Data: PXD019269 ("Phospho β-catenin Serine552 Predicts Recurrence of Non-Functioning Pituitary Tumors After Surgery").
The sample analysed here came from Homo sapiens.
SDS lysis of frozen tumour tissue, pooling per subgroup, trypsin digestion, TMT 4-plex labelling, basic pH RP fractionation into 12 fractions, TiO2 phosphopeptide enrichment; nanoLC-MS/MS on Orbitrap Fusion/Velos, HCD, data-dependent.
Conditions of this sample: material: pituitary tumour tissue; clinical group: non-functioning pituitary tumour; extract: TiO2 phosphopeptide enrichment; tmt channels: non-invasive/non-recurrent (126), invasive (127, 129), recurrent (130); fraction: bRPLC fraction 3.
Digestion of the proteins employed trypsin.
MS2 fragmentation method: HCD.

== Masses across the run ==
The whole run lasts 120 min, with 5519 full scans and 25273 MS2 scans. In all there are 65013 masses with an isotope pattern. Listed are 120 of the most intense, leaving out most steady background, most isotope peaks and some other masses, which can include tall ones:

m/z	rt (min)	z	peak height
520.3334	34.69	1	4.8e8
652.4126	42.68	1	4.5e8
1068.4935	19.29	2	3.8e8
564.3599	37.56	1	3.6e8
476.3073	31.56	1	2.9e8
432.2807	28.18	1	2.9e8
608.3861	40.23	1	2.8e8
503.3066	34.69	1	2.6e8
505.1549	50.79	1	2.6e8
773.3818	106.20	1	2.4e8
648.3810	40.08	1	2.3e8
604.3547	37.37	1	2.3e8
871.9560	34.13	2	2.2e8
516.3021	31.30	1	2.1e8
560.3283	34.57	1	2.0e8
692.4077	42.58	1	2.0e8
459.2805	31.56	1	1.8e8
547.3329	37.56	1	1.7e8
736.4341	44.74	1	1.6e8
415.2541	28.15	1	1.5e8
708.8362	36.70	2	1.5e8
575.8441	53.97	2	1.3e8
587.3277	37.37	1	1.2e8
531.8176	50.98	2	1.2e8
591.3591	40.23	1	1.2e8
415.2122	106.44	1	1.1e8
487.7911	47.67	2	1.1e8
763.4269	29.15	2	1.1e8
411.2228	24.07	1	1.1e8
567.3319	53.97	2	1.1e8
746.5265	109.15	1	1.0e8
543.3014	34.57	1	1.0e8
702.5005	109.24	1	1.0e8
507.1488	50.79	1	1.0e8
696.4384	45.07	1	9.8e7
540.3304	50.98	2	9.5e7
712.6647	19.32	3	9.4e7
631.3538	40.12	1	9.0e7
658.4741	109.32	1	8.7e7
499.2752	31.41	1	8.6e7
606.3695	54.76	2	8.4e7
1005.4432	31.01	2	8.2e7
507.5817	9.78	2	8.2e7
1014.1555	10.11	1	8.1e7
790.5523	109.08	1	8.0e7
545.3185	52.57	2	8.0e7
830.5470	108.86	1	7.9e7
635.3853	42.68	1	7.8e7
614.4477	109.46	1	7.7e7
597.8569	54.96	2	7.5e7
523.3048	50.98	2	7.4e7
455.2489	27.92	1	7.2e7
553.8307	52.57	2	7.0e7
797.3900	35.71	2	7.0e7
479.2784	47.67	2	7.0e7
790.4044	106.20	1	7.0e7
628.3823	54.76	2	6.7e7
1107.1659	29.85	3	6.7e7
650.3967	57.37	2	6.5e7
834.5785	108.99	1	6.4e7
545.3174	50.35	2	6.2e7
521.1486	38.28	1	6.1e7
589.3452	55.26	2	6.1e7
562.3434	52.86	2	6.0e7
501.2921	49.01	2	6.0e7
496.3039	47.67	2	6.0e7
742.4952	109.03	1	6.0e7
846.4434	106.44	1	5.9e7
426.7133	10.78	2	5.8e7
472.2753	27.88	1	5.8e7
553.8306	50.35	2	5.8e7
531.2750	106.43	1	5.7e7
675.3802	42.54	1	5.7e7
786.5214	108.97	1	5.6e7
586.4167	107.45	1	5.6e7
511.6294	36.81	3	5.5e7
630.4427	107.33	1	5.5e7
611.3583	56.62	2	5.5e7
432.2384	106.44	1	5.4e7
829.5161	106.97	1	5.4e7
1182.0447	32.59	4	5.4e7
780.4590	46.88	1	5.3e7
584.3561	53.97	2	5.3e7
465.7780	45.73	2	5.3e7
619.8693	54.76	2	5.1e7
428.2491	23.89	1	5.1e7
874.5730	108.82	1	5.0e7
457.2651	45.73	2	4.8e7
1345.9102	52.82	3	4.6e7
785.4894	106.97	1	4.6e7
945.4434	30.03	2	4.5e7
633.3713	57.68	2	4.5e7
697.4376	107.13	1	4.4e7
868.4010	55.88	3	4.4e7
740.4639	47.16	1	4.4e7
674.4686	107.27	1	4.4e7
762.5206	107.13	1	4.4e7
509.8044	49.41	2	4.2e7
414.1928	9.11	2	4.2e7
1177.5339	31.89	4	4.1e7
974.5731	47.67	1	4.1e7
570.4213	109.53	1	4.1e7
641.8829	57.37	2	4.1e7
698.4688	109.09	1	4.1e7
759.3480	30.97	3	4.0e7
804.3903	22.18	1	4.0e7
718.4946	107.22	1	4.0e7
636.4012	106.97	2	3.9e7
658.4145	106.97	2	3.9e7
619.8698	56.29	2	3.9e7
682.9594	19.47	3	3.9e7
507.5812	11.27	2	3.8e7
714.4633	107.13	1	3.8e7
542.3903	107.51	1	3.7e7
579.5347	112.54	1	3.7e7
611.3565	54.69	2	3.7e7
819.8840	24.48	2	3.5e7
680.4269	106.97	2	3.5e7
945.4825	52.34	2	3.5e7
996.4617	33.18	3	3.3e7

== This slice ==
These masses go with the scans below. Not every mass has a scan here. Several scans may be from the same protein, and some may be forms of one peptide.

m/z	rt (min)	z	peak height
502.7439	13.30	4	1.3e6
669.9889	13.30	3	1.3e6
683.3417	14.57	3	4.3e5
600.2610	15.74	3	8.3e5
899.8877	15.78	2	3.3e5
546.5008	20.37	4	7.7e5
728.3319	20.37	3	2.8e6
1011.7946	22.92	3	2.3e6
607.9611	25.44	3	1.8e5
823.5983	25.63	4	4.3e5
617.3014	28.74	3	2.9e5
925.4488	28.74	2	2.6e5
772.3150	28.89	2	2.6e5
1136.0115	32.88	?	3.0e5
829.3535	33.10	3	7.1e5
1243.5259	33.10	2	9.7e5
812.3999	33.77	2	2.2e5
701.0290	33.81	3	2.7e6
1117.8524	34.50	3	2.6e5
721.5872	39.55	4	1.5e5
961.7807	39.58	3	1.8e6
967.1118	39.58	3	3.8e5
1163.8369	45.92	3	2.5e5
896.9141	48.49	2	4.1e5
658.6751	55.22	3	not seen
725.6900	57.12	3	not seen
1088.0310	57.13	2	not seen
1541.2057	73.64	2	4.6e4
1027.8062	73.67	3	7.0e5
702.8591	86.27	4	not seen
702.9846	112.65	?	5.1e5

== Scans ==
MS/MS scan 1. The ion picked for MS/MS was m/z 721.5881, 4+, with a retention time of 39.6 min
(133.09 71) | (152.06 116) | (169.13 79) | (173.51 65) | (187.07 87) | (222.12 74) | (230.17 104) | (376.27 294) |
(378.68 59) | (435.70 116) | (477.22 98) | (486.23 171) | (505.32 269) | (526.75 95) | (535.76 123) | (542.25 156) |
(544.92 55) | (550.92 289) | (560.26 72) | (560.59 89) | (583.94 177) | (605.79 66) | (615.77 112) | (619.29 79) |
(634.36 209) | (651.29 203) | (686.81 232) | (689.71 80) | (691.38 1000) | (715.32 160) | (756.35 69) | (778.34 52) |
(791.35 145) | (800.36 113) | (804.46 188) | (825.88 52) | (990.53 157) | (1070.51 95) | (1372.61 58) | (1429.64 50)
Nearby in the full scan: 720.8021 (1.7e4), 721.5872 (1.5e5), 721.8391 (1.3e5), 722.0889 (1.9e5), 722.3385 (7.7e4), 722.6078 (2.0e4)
Rank 1: [TMT6plex]-EMEHNTVC[Carbamidomethyl]AAGTS[Phospho]PVGEIGEEK[TMT6plex] [90%] / [TMT6plex]-EMEHNTVC[Carbamidomethyl]AAGT[Phospho]SPVGEIGEEK[TMT6plex] [10%]
The fragments leave the site open.
Source protein: Protein SON (SON, P18583)
Fragment annotation for the leading candidate: 691.38 (y4), 376.27 (y1), 505.32 (y2), 686.81 (b10(2+)), 634.36 (y3), 651.29 (b9(2+)), 804.46 (y5), 486.23 (b6(2+)), 715.32 (b11(2+)), 990.53 (y7), 535.76 (b7(2+)), 435.70 (b5(2+)), 800.36 (b13-H3PO4(2+)), 615.77 (b8(2+)), 230.17 (whole tag), 477.22 (b6-H2O(2+)), 1070.51 (b7), 526.75 (b7-H2O(2+)), 187.07 (internal GE), 619.29 (b3), 756.35 (b4), 378.68 (b4(2+)), 1372.61 (b10), 1429.64 (b11)

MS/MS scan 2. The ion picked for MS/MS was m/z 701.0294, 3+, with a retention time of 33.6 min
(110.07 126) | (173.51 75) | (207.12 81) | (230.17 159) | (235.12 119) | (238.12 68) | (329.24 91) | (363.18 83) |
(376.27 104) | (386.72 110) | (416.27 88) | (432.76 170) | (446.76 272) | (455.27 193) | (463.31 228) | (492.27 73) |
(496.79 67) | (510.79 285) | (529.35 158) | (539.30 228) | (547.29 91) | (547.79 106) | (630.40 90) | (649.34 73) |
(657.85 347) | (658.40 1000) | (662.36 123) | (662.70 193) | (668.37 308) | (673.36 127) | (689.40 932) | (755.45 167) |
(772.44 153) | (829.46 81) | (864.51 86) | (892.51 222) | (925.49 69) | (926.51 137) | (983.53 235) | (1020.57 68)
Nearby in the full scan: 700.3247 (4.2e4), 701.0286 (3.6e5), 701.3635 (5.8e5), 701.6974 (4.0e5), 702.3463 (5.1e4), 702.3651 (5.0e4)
Rank 1: [TMT6plex]-VSLEPHQGPGT[Phospho]PESK[TMT6plex] [99%]
Source protein: Nuclear mitotic apparatus protein 1 (NUMA1, Q14980)
Fragment annotation: 658.40 (b4), 689.40 (y4), 657.85 (b11-H3PO4(2+)), 668.37 (precursor-H3PO4(3+)), 510.79 (b7(2+)), 446.76 (b6(2+)), 983.53 (y8-H3PO4), 463.31 (y2), 539.30 (b8(2+)), 892.51 (b6), 755.45 (b5), 230.17 (whole tag), 529.35 (b3), 772.44 (y5-H3PO4), 926.51 (y7-H3PO4), 673.36 (y11-H3PO4(2+)), 110.07 (imm. H), 235.12 (internal PH), 386.72 (y5-H3PO4(2+)), 376.27 (y1), 329.24 (b1), 630.40 (a4), 416.27 (b2), 864.51 (a6), 363.18 (internal PHQ), 207.12 (internal PH-CO), 829.46 (y6-H3PO4), 492.27 (y8-H3PO4(2+)), 1020.57 (b7)

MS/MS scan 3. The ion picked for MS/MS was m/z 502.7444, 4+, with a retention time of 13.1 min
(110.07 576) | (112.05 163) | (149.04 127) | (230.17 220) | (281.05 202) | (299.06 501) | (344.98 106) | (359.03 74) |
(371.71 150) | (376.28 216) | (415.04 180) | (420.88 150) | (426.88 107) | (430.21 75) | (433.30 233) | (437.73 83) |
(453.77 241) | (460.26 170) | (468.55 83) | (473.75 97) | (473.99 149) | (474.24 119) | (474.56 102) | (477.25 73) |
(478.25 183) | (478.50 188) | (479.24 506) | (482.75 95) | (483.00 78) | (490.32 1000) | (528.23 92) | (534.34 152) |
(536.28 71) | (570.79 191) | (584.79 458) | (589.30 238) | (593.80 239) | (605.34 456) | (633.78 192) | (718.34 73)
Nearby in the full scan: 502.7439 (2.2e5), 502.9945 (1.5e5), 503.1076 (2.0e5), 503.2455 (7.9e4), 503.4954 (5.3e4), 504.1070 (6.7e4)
Rank 1: [TMT6plex]-TEEERT[Phospho]PNHDGGK[TMT6plex] [99%]
Source protein: Neural cell adhesion molecule 1 (NCAM1, P13591)
Fragment annotation: 490.32 (y3), 110.07 (imm. H), 479.24 (b6-H3PO4(2+)), 584.79 (b8-H3PO4(2+)), 605.34 (y4), 589.30 (b3), 433.30 (y2), 230.17 (whole tag), 376.28 (y1), 633.78 (b8(2+)), 478.50 (precursor-H3PO4(4+)+i), 478.25 (precursor-H3PO4(4+)), 460.26 (b2), 371.71 (y5(2+)), 528.23 (b6(2+)), 437.73 (b5(2+)), 718.34 (b4), 477.25 (y7(2+))

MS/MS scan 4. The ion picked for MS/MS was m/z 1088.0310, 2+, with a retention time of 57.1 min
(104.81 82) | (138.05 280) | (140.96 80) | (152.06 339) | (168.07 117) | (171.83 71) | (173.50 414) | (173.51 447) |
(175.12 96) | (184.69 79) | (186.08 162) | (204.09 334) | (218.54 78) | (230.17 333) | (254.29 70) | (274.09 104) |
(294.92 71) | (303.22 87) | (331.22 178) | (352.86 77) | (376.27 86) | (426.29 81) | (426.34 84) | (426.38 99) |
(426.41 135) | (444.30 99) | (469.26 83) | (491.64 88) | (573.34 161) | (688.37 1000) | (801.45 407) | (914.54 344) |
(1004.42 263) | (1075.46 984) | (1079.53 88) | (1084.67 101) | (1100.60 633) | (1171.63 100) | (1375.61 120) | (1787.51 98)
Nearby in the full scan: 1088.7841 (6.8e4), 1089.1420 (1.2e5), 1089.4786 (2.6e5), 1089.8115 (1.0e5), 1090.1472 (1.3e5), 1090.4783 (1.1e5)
Rank 1: [TMT6plex]-TLEDILADAPESQNNC[Carbamidomethyl]R [99%]
Source protein: Stimulator of interferon genes protein (STING1, Q86WV6)
Fragment annotation: 688.37 (b4), 1075.46 (y9), 1100.60 (b8), 801.45 (b5), 914.54 (b6), 230.17 (whole tag), 1004.42 (y8), 331.22 (b1), 573.34 (b3), 1171.63 (b9), 444.30 (b2), 175.12 (y1), 1079.53 (precursor-NH3(2+)), 303.22 (a1), 426.29 (b2-H2O)

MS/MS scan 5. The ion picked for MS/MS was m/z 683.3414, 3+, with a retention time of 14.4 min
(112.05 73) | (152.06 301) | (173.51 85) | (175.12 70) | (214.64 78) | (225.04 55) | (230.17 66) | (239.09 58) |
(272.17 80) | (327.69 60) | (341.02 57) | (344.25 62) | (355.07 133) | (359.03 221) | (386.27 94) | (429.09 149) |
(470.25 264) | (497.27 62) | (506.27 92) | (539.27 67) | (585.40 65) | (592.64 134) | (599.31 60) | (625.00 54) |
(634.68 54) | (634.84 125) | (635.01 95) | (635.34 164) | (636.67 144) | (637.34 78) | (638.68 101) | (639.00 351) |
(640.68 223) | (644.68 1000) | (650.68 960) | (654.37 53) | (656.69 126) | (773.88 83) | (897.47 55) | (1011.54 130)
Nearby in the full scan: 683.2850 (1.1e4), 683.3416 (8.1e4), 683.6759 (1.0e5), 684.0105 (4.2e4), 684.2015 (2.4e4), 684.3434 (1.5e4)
Rank 1: [TMT6plex]-RPAEATSS[Phospho]PTSPERPR [80%] / [TMT6plex]-RPAEATS[Phospho]SPTSPERPR [5%]
The fragments leave the site open.
Source protein: Multiple myeloma tumor-associated protein 2 (MMTAG2, Q9BU76)
Fragment annotation for the leading candidate: 650.68 (precursor-H3PO4(3+)), 470.25 (y8(2+)), 1011.54 (b8-H3PO4), 386.27 (b1), 506.27 (b8-H3PO4(2+)), 272.17 (y2), 637.34 (y5-NH3), 214.64 (y3(2+)), 175.12 (y1), 230.17 (whole tag), 327.69 (y5(2+)), 654.37 (y5)

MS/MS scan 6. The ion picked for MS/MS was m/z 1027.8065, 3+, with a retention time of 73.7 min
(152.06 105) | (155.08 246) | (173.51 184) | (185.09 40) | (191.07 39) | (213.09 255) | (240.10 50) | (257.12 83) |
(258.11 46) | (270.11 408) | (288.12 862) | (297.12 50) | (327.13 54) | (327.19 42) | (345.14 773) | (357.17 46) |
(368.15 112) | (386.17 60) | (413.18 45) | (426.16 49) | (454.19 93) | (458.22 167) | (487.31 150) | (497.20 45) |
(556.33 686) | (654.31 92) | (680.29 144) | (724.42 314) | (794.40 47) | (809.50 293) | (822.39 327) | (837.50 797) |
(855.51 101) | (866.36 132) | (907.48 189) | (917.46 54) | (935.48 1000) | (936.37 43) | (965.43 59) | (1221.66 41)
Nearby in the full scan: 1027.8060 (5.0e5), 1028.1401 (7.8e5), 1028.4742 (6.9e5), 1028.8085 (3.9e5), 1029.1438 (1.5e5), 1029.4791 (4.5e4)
Rank 1: [TMT6plex]-GTVS[Phospho]PALPTGES[Phospho]PEWVQEQGALLGPDG [90%]
Source protein: Zinc finger protein 358 (ZNF358, Q9NW07)
Fragment annotation: 935.48 (b7), 288.12 (y3), 837.50 (b7-H3PO4), 345.14 (y4), 556.33 (b4-H3PO4), 270.11 (y3-H2O), 822.39 (b6), 724.42 (b6-H3PO4), 213.09 (internal PD), 155.08 (internal GP), 907.48 (a7), 458.22 (y5), 487.31 (b3), 368.15 (internal QEQ-H2O), 654.31 (b4), 257.12 (internal QGA), 386.17 (internal QEQ), 917.46 (b7-H2O), 327.13 (y4-H2O), 240.10 (internal QE-H2O), 794.40 (a6), 258.11 (internal QE), 357.17 (internal VQE), 413.18 (internal PEW), 1221.66 (b11-H3PO4), 185.09 (internal PD-CO), 191.07 (y2)

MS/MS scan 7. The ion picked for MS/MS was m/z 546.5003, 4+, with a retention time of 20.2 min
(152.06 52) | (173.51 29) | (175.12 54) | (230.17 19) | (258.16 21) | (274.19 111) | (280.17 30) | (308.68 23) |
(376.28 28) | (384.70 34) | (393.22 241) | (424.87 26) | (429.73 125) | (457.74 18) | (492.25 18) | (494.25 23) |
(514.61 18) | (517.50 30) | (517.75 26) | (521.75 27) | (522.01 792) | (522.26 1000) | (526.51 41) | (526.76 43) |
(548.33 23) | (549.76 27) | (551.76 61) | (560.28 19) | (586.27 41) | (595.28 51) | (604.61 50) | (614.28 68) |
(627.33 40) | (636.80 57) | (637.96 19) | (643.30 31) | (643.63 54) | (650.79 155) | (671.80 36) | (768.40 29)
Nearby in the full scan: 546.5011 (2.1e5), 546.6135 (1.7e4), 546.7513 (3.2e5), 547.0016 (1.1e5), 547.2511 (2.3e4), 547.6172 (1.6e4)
Rank 1: [TMT6plex]-EREVDEDS[Phospho]EPEREVR [99%]
Source protein: Ubiquitin carboxyl-terminal hydrolase 39 (USP39, Q53GS9)
Fragment annotation: 522.26 (precursor-H3PO4(4+)+i), 522.01 (precursor-H3PO4(4+)), 393.22 (y6(2+)), 650.79 (b9-H3PO4(2+)), 429.73 (b5(2+)), 274.19 (y2), 614.28 (y10-H3PO4(2+)), 551.76 (b7(2+)), 175.12 (y1), 586.27 (b8-H3PO4(2+)), 627.33 (b3-NH3), 671.80 (y11-H3PO4(2+)), 384.70 (y6-NH3(2+)), 280.17 (y4(2+)), 768.40 (y6-NH3), 549.76 (y9-H3PO4(2+)), 494.25 (b6(2+)), 258.16 (b2(2+)), 230.17 (whole tag), 492.25 (y8-H3PO4(2+)), 457.74 (y7(2+))

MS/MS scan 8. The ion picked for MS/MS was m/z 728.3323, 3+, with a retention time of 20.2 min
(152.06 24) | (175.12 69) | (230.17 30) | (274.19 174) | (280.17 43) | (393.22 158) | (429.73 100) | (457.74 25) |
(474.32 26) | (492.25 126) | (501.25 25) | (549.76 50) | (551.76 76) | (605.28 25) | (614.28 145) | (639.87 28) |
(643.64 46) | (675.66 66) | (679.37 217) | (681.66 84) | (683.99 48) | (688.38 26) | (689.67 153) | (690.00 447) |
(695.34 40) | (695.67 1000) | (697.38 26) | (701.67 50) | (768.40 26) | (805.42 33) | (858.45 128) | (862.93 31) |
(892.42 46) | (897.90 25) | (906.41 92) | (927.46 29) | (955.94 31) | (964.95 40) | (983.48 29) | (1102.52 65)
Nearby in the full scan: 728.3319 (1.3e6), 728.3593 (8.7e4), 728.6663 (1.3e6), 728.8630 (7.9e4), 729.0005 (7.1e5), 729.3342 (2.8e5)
Same neutral mass as scan 7, at another charge and at about the same time. Recurring here: that scan's b5(2+), b7(2+), y1, y2, y4(2+), y6(2+) and y7(2+).
Rank 1: [TMT6plex]-EREVDEDS[Phospho]EPEREVR [99%]
Source protein: Ubiquitin carboxyl-terminal hydrolase 39 (USP39, Q53GS9)
Fragment annotation: 695.67 (precursor-H3PO4(3+)), 274.19 (y2), 393.22 (y6(2+)), 614.28 (y10-H3PO4(2+)), 858.45 (b5), 492.25 (y8-H3PO4(2+)), 429.73 (b5(2+)), 906.41 (b13-H3PO4(2+)), 551.76 (b7(2+)), 175.12 (y1), 1102.52 (b7), 549.76 (y9-H3PO4(2+)), 280.17 (y4(2+)), 955.94 (b14-H3PO4(2+)), 230.17 (whole tag), 983.48 (y8-H3PO4), 768.40 (y6-NH3), 688.38 (y5), 457.74 (y7(2+))

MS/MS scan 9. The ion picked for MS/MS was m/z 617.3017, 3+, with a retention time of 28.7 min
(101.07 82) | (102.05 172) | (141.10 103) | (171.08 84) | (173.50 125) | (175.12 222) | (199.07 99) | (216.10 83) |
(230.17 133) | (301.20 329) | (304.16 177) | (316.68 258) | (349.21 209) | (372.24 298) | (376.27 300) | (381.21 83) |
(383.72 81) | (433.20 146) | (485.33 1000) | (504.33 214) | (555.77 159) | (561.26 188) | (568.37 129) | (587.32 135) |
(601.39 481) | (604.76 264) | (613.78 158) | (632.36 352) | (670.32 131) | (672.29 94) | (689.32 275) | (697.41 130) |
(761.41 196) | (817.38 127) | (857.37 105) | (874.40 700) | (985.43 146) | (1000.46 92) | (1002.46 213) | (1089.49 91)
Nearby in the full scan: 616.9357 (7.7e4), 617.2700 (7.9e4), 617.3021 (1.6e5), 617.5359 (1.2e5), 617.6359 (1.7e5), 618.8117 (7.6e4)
Rank 1: [TMT6plex]-AALM[Oxidation]ESQGQQQEER [99%]
Source protein: Nuclear mitotic apparatus protein 1 (NUMA1, Q14980)
Fragment annotation: 485.33 (b3), 874.40 (y7), 632.36 (b4), 372.24 (b2), 689.32 (y5), 175.12 (y1), 1002.46 (y8), 761.41 (b5), 561.26 (y4), 304.16 (y2), 102.05 (imm. E), 433.20 (y3), 985.43 (y8-NH3), 230.17 (whole tag), 697.41 (b5-CH4SO), 568.37 (b4-CH4SO), 817.38 (y6), 857.37 (y7-NH3), 672.29 (y5-NH3), 1089.49 (y9), 216.10 (internal SQ), 101.07 (imm. Q)

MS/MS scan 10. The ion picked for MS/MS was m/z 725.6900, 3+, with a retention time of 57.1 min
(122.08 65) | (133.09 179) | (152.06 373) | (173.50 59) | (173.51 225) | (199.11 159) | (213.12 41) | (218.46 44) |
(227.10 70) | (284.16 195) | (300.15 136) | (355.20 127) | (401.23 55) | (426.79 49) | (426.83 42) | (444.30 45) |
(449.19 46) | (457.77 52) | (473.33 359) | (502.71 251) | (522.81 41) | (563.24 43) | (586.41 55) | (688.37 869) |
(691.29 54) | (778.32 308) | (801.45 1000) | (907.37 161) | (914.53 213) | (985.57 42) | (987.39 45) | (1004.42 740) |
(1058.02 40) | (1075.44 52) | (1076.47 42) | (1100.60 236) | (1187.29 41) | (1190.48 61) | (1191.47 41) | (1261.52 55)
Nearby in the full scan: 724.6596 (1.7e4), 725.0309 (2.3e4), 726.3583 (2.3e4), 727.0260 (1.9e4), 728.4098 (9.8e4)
The same neutral mass as scan 4, in a different charge state and at about the same time. Shared peaks include that scan's b2, b4, b5, b6, b8, y8 and y9.
Rank 1: [TMT6plex]-TLEDILADAPESQNNC[Carbamidomethyl]R [99%]
Source protein: Stimulator of interferon genes protein (STING1, Q86WV6)
Fragment annotation: 801.45 (b5), 688.37 (b4), 1004.42 (y8), 778.32 (y6), 502.71 (y8(2+)), 1100.60 (b8), 914.53 (b6), 907.37 (y7), 199.11 (internal PE-CO), 300.15 (internal LAD), 227.10 (internal PE), 1190.48 (y10), 1261.52 (y11), 691.29 (y5), 1075.44 (y9), 449.19 (y3), 444.30 (b2), 987.39 (y8-NH3), 563.24 (y4), 985.57 (b7)

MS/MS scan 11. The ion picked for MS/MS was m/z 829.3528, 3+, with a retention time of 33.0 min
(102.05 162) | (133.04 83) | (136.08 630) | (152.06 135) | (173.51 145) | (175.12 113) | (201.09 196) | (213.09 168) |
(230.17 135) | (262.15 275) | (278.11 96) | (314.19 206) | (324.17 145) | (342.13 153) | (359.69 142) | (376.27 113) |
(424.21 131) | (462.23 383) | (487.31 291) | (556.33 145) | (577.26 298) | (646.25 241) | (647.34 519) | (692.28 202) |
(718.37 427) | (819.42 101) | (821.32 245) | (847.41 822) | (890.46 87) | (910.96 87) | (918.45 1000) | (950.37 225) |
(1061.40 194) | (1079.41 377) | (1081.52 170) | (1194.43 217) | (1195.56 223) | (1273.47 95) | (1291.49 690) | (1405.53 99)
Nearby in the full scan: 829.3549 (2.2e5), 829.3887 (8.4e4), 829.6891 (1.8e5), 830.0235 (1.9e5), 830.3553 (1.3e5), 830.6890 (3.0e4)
Rank 1: [TMT6plex]-ASVC[Carbamidomethyl]AEAYNPDEEEDDAESR [99%]
Source protein: cAMP-dependent protein kinase type II-beta regulatory subunit (PRKAR2B, P31323)
Fragment annotation: 918.45 (b7), 847.41 (b6), 1291.49 (y11), 136.08 (imm. Y), 647.34 (b4), 718.37 (b5), 462.23 (y4), 1079.41 (y9), 577.26 (y5), 487.31 (b3), 262.15 (y2), 821.32 (y7), 646.25 (y11(2+)), 950.37 (y8), 1195.56 (b9), 1194.43 (y10), 692.28 (y6), 201.09 (internal AE), 1061.40 (y9-H2O), 1081.52 (b8), 213.09 (internal PD), 102.05 (imm. E), 342.13 (internal PDE), 230.17 (whole tag), 175.12 (y1), 819.42 (a6), 1405.53 (y12), 278.11 (internal YN), 1273.47 (y11-H2O), 890.46 (a7), 133.04 (imm. C(cam))

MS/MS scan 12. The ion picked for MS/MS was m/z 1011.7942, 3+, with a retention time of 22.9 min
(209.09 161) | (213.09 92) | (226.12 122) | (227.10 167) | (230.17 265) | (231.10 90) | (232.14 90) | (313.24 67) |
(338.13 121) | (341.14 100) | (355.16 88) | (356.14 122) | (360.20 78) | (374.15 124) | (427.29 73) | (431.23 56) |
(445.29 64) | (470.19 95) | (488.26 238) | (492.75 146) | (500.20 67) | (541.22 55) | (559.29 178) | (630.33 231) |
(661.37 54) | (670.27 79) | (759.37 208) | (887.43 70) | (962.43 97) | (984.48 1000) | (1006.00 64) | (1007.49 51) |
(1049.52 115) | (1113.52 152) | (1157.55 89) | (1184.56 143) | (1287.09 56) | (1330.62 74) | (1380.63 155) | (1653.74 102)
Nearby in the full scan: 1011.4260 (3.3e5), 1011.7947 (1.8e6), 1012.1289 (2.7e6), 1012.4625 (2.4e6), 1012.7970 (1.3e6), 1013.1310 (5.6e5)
Rank 1: [Acetyl]-TTESGSDSESK[TMT6plex]PDQEAEPQEAAGAQGR [99%]
Source protein: Band 4.1-like protein 3 (EPB41L3, Q9Y2J2)
Fragment annotation: 984.48 (y10), 230.17 (whole tag), 488.26 (y5), 630.33 (y7), 759.37 (y8), 559.29 (y6), 227.10 (b2-H2O), 1380.63 (b11), 1113.52 (y11), 492.75 (y10(2+)), 1184.56 (y12), 374.15 (b3), 226.12 (internal PQ), 356.14 (b3-H2O), 1049.52 (y18(2+)), 1653.74 (y16), 341.14 (internal PDQ), 470.19 (internal PDQE), 213.09 (internal PD), 231.10 (internal TE), 232.14 (y2), 1157.55 (y20(2+)), 355.16 (internal EPQ), 670.27 (internal PDQEAE), 360.20 (y3), 1330.62 (y24(2+)), 427.29 (internal SK[TMT6plex]-H2O), 887.43 (y9), 500.20 (b5-H2O), 1006.00 (y17(2+)), 445.29 (internal SK[TMT6plex]), 1287.09 (y23(2+)), 431.23 (y4), 541.22 (internal PDQEA), 661.37 (internal SESK[TMT6plex])

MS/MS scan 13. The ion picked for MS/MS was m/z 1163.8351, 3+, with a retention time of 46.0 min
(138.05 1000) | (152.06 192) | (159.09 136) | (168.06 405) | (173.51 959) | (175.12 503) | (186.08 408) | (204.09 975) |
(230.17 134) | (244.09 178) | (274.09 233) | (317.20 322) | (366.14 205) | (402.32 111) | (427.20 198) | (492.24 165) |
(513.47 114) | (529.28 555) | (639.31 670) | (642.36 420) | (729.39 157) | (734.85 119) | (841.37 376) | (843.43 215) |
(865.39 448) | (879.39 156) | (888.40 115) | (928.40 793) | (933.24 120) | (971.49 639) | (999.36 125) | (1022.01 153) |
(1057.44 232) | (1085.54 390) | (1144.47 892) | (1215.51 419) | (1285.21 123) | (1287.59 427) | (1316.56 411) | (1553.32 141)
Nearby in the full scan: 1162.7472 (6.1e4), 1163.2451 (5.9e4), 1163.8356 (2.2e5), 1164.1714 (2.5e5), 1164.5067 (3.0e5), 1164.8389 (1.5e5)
Rank 1: [TMT6plex]-SPDLSNQNSDQANEEWETASESSDFTSER [99%]
Source protein: Protein PRRC2A (PRRC2A, P48634)
Fragment annotation: 1144.47 (y10), 928.40 (y8), 639.31 (y5), 971.49 (b7), 529.28 (b3), 175.12 (y1), 1287.59 (b10), 642.36 (b4), 1215.51 (y11), 1316.56 (y12), 1085.54 (b8), 841.37 (y7), 317.20 (b1), 1057.44 (y9), 244.09 (internal DQ), 492.24 (y4), 729.39 (b5), 159.09 (imm. W), 230.17 (whole tag)

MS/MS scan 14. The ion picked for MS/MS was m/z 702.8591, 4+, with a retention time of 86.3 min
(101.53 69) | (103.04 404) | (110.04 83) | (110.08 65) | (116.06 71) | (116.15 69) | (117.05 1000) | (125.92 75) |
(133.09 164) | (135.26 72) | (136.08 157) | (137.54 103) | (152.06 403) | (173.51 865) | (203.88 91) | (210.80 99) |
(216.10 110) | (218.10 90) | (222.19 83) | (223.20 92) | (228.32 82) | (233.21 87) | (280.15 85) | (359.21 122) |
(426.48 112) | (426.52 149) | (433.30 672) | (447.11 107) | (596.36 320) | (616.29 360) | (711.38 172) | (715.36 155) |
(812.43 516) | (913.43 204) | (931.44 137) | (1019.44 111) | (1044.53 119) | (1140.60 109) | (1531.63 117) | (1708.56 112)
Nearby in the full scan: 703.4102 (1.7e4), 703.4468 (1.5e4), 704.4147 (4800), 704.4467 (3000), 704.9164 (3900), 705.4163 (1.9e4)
Rank 1: [TMT6plex]-EPC[Carbamidomethyl]VESLVSQYFQTVTDYGK[TMT6plex] [99%]
Source protein: Apolipoprotein A-II (APOA2, P02652)
Fragment annotation: 433.30 (y2), 812.43 (y5), 616.29 (b3), 596.36 (y3), 913.43 (b6-H2O), 711.38 (y4), 136.08 (imm. Y), 715.36 (b4), 931.44 (b6), 359.21 (b1), 1044.53 (b7), 1140.60 (y8)

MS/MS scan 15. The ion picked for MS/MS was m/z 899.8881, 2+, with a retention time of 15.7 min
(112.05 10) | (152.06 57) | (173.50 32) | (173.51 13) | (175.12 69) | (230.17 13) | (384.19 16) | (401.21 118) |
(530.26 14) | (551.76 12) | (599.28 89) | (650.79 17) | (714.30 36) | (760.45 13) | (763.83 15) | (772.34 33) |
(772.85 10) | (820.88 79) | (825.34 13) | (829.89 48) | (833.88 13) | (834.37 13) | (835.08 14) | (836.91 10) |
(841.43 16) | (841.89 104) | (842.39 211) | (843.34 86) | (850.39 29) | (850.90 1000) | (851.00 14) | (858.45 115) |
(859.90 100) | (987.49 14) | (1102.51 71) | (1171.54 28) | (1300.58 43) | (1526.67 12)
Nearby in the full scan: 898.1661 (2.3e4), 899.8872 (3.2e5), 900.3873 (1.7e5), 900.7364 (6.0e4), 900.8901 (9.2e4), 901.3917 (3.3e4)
Relative to scan 8, the neutral mass is about 384.21 Da lighter. The peaks in common include that scan's b5, b7, b7(2+) and y1.
Rank 1: [TMT6plex]-EREVDEDS[Phospho]EPER [99%]
Source protein: Ubiquitin carboxyl-terminal hydrolase 39 (USP39, Q53GS9)
Fragment annotation: 850.90 (precursor-H3PO4(2+)), 401.21 (y3), 858.45 (b5), 599.28 (y5-H3PO4), 843.34 (y7-H3PO4), 1102.51 (b7), 175.12 (y1), 1300.58 (b9-H3PO4), 714.30 (y6-H3PO4), 1171.54 (b8-H3PO4), 650.79 (b9-H3PO4(2+)), 384.19 (y3-NH3), 841.43 (b5-NH3), 530.26 (y4), 987.49 (b6), 230.17 (whole tag), 1526.67 (b11-H3PO4), 551.76 (b7(2+))

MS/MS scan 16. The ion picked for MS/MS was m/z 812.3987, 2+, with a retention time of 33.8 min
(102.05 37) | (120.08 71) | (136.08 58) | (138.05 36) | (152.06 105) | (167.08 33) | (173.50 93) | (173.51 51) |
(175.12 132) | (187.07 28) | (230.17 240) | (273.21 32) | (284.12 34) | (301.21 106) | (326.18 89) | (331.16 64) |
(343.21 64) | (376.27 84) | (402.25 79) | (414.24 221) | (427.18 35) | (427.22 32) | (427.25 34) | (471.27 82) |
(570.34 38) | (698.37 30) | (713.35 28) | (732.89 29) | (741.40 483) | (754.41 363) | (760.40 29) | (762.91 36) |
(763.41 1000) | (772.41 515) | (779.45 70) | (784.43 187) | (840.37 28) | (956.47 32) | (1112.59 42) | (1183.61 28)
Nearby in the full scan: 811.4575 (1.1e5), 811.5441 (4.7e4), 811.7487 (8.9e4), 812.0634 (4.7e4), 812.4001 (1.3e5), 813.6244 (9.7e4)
Rank 1: [TMT6plex]-ATS[Phospho]VGDQLEAPAR [98%]
Source protein: Phospholipid-transporting ATPase IB (ATP8A2, Q9NTI2)
Fragment annotation: 763.41 (precursor-H3PO4(2+)), 230.17 (whole tag), 414.24 (y4), 784.43 (y7), 175.12 (y1), 301.21 (b1), 326.18 (y3-NH3), 471.27 (b3-H3PO4), 402.25 (b2), 343.21 (y3), 570.34 (b4-H3PO4), 102.05 (imm. E), 273.21 (a1), 956.47 (y9), 1183.61 (b10-H3PO4), 840.37 (b6)

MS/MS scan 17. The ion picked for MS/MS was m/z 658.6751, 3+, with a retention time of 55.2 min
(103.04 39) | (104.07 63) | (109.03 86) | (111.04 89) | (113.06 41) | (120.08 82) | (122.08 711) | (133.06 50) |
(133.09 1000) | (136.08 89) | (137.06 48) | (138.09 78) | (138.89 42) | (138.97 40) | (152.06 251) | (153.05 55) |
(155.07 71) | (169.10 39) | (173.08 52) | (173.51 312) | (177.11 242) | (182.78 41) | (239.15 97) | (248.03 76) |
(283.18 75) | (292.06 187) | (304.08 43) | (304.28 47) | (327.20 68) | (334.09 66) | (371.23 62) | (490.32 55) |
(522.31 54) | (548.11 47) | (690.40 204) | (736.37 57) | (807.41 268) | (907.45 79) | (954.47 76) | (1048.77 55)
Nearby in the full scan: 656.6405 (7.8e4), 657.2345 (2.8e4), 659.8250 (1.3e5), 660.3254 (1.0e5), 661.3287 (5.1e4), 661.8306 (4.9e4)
Rank 1: [TMT6plex]-EFTEAFLGC[Carbamidomethyl]PAIHPR [90%]
Source protein: N-acetylmuramoyl-L-alanine amidase (PGLYRP2, Q96PD5)
Fragment annotation: 807.41 (b5), 690.40 (y6), 120.08 (imm. F), 907.45 (y8), 954.47 (b6), 736.37 (b4), 522.31 (y4)

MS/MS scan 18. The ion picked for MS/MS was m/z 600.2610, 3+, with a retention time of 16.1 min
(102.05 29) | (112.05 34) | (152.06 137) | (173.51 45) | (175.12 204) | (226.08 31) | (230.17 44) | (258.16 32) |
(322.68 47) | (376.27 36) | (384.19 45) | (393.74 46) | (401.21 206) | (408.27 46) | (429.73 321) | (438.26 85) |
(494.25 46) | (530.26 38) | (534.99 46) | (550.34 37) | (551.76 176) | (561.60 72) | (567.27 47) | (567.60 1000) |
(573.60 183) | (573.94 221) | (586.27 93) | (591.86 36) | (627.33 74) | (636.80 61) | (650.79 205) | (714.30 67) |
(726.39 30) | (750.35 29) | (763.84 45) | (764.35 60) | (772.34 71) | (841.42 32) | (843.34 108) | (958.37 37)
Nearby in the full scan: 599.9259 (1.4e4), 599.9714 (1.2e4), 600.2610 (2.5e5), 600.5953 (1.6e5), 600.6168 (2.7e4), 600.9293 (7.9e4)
The same neutral mass as scan 15, in a different charge state and at about the same time. Recurring here: scan 15's b7(2+), y1, y3 and y4.
Rank 1: [TMT6plex]-EREVDEDS[Phospho]EPER [99%]
Source protein: Ubiquitin carboxyl-terminal hydrolase 39 (USP39, Q53GS9)
Fragment annotation: 567.60 (precursor-H3PO4(3+)), 429.73 (b5(2+)), 401.21 (y3), 650.79 (b9-H3PO4(2+)), 175.12 (y1), 551.76 (b7(2+)), 843.34 (y7-H3PO4), 586.27 (b8-H3PO4(2+)), 627.33 (b3-NH3), 714.30 (y6-H3PO4), 764.35 (b11-H3PO4(2+)+i), 322.68 (b3(2+)), 494.25 (b6(2+)), 763.84 (b11-H3PO4(2+)), 384.19 (y3-NH3), 230.17 (whole tag), 530.26 (y4), 958.37 (y8-H3PO4), 841.42 (b5-NH3), 258.16 (b2(2+)), 726.39 (b4-NH3), 102.05 (imm. E)

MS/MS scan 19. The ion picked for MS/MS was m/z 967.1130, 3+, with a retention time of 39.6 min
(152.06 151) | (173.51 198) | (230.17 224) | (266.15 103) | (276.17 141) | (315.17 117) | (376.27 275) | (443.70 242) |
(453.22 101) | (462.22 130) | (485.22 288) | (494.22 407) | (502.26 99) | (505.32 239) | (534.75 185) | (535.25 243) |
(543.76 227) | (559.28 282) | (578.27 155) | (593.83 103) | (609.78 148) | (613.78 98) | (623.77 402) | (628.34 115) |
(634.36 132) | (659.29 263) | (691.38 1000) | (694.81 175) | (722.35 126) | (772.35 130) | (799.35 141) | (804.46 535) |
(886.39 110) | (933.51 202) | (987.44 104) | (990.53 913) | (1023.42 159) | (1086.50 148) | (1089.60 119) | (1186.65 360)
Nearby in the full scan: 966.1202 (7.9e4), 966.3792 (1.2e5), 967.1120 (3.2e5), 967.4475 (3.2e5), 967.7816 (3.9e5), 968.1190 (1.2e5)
Compared with scan 1, the neutral mass is about 15.99 Da heavier. The peaks in common include that scan's y1, y2, y3, y4, y5 and y7. Moved by the same mass, divided by the ion's charge: scan 1's b4 to 772.35, b5(2+) to 443.70, b6(2+) to 494.22, b7 to 1086.50, b7(2+) to 543.76.
Rank 1: [TMT6plex]-EM[Oxidation]EHNTVC[Carbamidomethyl]AAGTS[Phospho]PVGEIGEEK[TMT6plex] [95%]
Source protein: Protein SON (SON, P18583)
Fragment annotation: 691.38 (y4), 990.53 (y7), 804.46 (y5), 494.22 (b6(2+)), 623.77 (b8(2+)), 1186.65 (y9), 485.22 (b6-H2O(2+)), 376.27 (y1), 659.29 (b9(2+)), 535.25 (b7-H2O(2+)+i), 443.70 (b5(2+)), 505.32 (y2), 543.76 (b7(2+)), 230.17 (whole tag), 933.51 (y6), 534.75 (b7-H2O(2+)), 694.81 (b10(2+)), 1086.50 (b7), 634.36 (y3), 772.35 (b4), 1089.60 (y8), 315.17 (internal NTV), 628.34 (y10-H3PO4(2+)), 886.39 (b5), 987.44 (b6), 593.83 (y9(2+))

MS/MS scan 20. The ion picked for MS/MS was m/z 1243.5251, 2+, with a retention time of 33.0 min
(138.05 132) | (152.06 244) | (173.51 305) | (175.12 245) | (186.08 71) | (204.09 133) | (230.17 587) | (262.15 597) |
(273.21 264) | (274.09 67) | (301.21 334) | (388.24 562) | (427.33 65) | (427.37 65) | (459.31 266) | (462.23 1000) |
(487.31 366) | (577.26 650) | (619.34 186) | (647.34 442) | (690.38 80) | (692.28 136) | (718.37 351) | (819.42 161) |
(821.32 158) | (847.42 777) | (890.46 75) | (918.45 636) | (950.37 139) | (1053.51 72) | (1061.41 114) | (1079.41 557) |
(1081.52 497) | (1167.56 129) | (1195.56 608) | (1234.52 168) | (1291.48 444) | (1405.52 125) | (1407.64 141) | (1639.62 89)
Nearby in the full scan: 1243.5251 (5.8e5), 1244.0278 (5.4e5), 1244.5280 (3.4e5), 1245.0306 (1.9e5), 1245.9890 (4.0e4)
Same neutral mass as scan 11, in a different charge state and at about the same time. Recurring here: scan 11's y4, y5, y6, y7, y8, y9, y11 and y12.
Rank 1: [TMT6plex]-ASVC[Carbamidomethyl]AEAYNPDEEEDDAESR [99%]
Source protein: cAMP-dependent protein kinase type II-beta regulatory subunit (PRKAR2B, P31323)
Fragment annotation: 462.23 (y4), 847.42 (b6), 577.26 (y5), 918.45 (b7), 1195.56 (b9), 262.15 (y2), 230.17 (whole tag), 388.24 (b2), 1079.41 (y9), 1081.52 (b8), 1291.48 (y11), 647.34 (b4), 487.31 (b3), 718.37 (b5), 301.21 (b1), 459.31 (a3), 273.21 (a1), 175.12 (y1), 619.34 (a4), 1234.52 (precursor-H2O(2+)), 819.42 (a6), 821.32 (y7), 1407.64 (b11), 950.37 (y8), 692.28 (y6), 1167.56 (a9), 1405.52 (y12), 1061.41 (y9-H2O), 1639.62 (y14), 690.38 (a5), 890.46 (a7), 1053.51 (a8)

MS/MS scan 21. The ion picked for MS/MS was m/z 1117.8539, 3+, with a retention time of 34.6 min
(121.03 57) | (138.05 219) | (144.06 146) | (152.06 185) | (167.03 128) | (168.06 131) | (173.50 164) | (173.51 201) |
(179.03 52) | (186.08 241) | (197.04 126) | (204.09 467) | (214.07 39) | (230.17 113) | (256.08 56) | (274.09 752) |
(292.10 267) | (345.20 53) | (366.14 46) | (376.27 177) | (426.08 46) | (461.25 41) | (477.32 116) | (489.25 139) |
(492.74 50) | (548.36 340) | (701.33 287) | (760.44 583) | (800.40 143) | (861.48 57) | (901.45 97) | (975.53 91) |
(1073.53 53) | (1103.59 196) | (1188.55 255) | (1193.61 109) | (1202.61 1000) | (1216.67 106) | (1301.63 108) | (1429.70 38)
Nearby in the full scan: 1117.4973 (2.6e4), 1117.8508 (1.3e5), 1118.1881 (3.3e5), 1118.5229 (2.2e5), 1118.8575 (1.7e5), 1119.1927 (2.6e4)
Rank 1: [TMT6plex]-DGSPDVTTADIGANTPDATK[TMT6plex] with O-linked sugar of composition HexNAc1Hex1NeuAc2 (+947.323 Da); the site is not settled [90%]
Source protein: N-acetylmuramoyl-L-alanine amidase (PGLYRP2, Q96PD5)
Fragment annotation: 1202.61 (Y0(2+)), 274.09 (oxonium NeuAc-H2O), 760.44 (y5), 204.09 (oxonium HexNAc), 548.36 (y3), 701.33 (b5), 292.10 (oxonium NeuAc), 1188.55 (b10), 186.08 (oxonium HexNAc-H2O), 138.05 (oxonium HexNAc fragment), 1103.59 (y9), 376.27 (y1), 144.06 (oxonium HexNAc fragment), 800.40 (b6), 489.25 (b3), 168.06 (oxonium HexNAc-2H2O), 477.32 (y2), 230.17 (whole tag), 1301.63 (b11), 1216.67 (y10), 901.45 (b7), 975.53 (y7), 861.48 (y6), 345.20 (b1), 1073.53 (b9), 366.14 (oxonium HexHexNAc), 461.25 (a3), 1429.70 (b13)

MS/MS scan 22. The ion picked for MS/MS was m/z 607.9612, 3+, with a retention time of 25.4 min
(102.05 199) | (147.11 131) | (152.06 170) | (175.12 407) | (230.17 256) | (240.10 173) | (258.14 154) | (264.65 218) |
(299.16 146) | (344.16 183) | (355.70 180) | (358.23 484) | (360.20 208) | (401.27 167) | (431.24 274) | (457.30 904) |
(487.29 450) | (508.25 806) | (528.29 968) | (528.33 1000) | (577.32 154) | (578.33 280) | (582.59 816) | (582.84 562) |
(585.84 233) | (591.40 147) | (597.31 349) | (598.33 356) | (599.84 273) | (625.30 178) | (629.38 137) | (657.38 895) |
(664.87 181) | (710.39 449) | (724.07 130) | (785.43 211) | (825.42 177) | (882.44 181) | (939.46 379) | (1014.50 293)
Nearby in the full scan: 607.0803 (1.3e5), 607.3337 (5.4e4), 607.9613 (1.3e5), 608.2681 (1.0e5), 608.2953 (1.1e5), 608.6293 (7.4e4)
Rank 1: [TMT6plex]-QVAEQGGDLS[Phospho]PAANR [99%]
Source protein: Serine/threonine-protein kinase 10 (STK10, O94804)
Fragment annotation: 528.33 (b3), 528.29 (y5), 457.30 (b2), 657.38 (b4), 358.23 (b1), 710.39 (y7-H3PO4), 175.12 (y1), 939.46 (y10-H3PO4), 597.31 (y6-H3PO4), 1014.50 (b8), 431.24 (y4), 230.17 (whole tag), 264.65 (y5(2+)), 785.43 (b5), 360.20 (y3), 102.05 (imm. E), 882.44 (b7-NH3), 355.70 (y7-H3PO4(2+)), 299.16 (y6-H3PO4(2+)), 629.38 (a4)

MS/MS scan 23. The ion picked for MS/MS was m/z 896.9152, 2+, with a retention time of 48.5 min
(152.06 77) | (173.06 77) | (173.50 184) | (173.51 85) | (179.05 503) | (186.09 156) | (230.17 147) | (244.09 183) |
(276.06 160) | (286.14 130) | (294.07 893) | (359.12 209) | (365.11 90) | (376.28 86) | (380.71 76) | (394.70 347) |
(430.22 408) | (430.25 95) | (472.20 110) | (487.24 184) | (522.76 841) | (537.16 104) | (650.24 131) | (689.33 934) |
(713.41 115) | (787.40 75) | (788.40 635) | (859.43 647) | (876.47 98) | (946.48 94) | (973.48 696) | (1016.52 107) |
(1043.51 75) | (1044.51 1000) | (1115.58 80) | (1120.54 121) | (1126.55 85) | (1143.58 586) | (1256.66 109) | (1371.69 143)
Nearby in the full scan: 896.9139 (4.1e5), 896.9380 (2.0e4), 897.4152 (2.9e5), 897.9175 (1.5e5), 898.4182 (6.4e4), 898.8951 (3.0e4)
Rank 1: [TMT6plex]-AEGSDVANAVLDGADC[Carbamidomethyl] [99%]
Source protein: Pyruvate kinase PKM (PKM, P14618)
Fragment annotation: 1044.51 (b9), 689.33 (b5), 294.07 (y2), 973.48 (b8), 859.43 (b7), 788.40 (b6), 1143.58 (b10), 179.05 (y1), 359.12 (internal DGAD), 244.09 (internal DGA), 276.06 (y2-H2O), 186.09 (internal AN), 230.17 (whole tag), 1371.69 (b12), 650.24 (y6), 286.14 (internal DVA), 1256.66 (b11), 1016.52 (a9), 537.16 (y5), 430.25 (b2), 365.11 (y3), 1126.55 (b10-NH3), 1115.58 (a10), 173.06 (internal DG)

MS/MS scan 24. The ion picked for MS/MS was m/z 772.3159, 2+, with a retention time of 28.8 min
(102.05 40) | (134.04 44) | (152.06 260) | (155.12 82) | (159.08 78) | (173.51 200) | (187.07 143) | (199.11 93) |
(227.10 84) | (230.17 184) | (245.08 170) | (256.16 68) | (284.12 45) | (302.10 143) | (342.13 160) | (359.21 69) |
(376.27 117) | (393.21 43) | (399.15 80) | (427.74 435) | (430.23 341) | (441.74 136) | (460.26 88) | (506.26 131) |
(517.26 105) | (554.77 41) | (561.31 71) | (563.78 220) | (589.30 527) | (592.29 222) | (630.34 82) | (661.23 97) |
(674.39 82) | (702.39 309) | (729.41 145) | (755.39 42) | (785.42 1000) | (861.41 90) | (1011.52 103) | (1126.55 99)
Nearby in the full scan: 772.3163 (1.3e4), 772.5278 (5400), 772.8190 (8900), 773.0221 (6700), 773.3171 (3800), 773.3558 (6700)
Rank 1: [TMT6plex]-ETEIT[Phospho]PEDGED [99%]
Source protein: Band 4.1-like protein 3 (EPB41L3, Q9Y2J2)
Fragment annotation: 785.42 (b5-H3PO4), 589.30 (b3), 702.39 (b4), 230.17 (whole tag), 245.08 (y2-H2O), 342.13 (internal PED), 187.07 (internal GE), 302.10 (y3-H2O), 1011.52 (b7-H3PO4), 1126.55 (b8-H3PO4), 661.23 (y6), 199.11 (internal PE-CO), 460.26 (b2), 227.10 (internal PE), 674.39 (a4), 399.15 (internal PEDG), 159.08 (internal GE-CO), 561.31 (a3), 359.21 (b1), 134.04 (y1), 102.05 (imm. E)

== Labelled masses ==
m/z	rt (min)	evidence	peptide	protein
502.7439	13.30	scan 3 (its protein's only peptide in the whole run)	[TMT6plex]-TEEERT[Phospho]PNHDGGK[TMT6plex]	NCAM1 (rests on one peptide)
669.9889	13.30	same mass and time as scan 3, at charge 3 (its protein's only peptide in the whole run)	[TMT6plex]-TEEERT[Phospho]PNHDGGK[TMT6plex]	NCAM1 (rests on one peptide)
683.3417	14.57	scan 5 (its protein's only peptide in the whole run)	[TMT6plex]-RPAEATSS[Phospho]PTSPERPR (site uncertain)	MMTAG2 (rests on one peptide)
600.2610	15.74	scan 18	[TMT6plex]-EREVDEDS[Phospho]EPER	USP39
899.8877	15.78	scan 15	[TMT6plex]-EREVDEDS[Phospho]EPER	USP39
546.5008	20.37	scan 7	[TMT6plex]-EREVDEDS[Phospho]EPEREVR	USP39
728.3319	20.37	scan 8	[TMT6plex]-EREVDEDS[Phospho]EPEREVR	USP39
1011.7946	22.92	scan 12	[Acetyl]-TTESGSDSESK[TMT6plex]PDQEAEPQEAAGAQGR	EPB41L3
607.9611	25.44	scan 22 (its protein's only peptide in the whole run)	[TMT6plex]-QVAEQGGDLS[Phospho]PAANR	STK10 (rests on one peptide)
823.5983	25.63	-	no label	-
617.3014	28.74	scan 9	[TMT6plex]-AALM[Oxidation]ESQGQQQEER	NUMA1
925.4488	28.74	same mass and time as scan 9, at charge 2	[TMT6plex]-AALM[Oxidation]ESQGQQQEER	NUMA1
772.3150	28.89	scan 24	[TMT6plex]-ETEIT[Phospho]PEDGED	EPB41L3
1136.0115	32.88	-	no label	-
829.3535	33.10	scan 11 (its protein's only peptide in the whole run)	[TMT6plex]-ASVC[Carbamidomethyl]AEAYNPDEEEDDAESR	PRKAR2B (rests on one peptide)
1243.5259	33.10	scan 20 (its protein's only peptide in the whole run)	[TMT6plex]-ASVC[Carbamidomethyl]AEAYNPDEEEDDAESR	PRKAR2B (rests on one peptide)
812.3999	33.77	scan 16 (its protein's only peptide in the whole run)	[TMT6plex]-ATS[Phospho]VGDQLEAPAR	ATP8A2 (rests on one peptide)
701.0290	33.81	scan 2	[TMT6plex]-VSLEPHQGPGT[Phospho]PESK[TMT6plex]	NUMA1
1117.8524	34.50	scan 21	[TMT6plex]-DGSPDVTTADIGANTPDATK[TMT6plex] with O-linked sugar of composition HexNAc1Hex1NeuAc2 (+947.323 Da); the site is not settled	PGLYRP2
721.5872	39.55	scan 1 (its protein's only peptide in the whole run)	[TMT6plex]-EMEHNTVC[Carbamidomethyl]AAGTS[Phospho]PVGEIGEEK[TMT6plex] (site uncertain)	SON (rests on one peptide)
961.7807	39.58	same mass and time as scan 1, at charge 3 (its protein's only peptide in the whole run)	[TMT6plex]-EMEHNTVC[Carbamidomethyl]AAGTS[Phospho]PVGEIGEEK[TMT6plex] (site uncertain)	SON (rests on one peptide)
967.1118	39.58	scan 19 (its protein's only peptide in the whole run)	[TMT6plex]-EM[Oxidation]EHNTVC[Carbamidomethyl]AAGTS[Phospho]PVGEIGEEK[TMT6plex]	SON (rests on one peptide)
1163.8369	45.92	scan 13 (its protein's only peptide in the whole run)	[TMT6plex]-SPDLSNQNSDQANEEWETASESSDFTSER	PRRC2A (rests on one peptide)
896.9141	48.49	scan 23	[TMT6plex]-AEGSDVANAVLDGADC[Carbamidomethyl]	PKM
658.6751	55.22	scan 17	[TMT6plex]-EFTEAFLGC[Carbamidomethyl]PAIHPR	PGLYRP2
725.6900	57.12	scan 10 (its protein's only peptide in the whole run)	[TMT6plex]-TLEDILADAPESQNNC[Carbamidomethyl]R	STING1 (rests on one peptide)
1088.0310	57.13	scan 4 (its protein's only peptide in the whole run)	[TMT6plex]-TLEDILADAPESQNNC[Carbamidomethyl]R	STING1 (rests on one peptide)
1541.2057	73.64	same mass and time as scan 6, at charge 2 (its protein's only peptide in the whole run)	[TMT6plex]-GTVS[Phospho]PALPTGES[Phospho]PEWVQEQGALLGPDG	ZNF358 (rests on one peptide)
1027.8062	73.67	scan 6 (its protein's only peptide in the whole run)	[TMT6plex]-GTVS[Phospho]PALPTGES[Phospho]PEWVQEQGALLGPDG	ZNF358 (rests on one peptide)
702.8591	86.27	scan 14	[TMT6plex]-EPC[Carbamidomethyl]VESLVSQYFQTVTDYGK[TMT6plex]	APOA2
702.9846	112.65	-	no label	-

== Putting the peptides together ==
- Scans 2 and 9: 2 peptides of Nuclear mitotic apparatus protein 1 (NUMA1, Q14980). These scans cover residues 986-999 and 1990-2004 of its 2115 residues.
- Scans 7, 8, 15 and 18: 2 peptides of Ubiquitin carboxyl-terminal hydrolase 39 (USP39, Q53GS9). These scans cover residues 75-89 of its 565 residues.
- Scans 12 and 24: 2 peptides of Band 4.1-like protein 3 (EPB41L3, Q9Y2J2). These scans cover residues 2-28 and 1077-1087 of its 1087 residues.
- Scans 17 and 21: 2 peptides of N-acetylmuramoyl-L-alanine amidase (PGLYRP2, Q96PD5). These scans cover residues 175-194 and 371-385 of its 576 residues.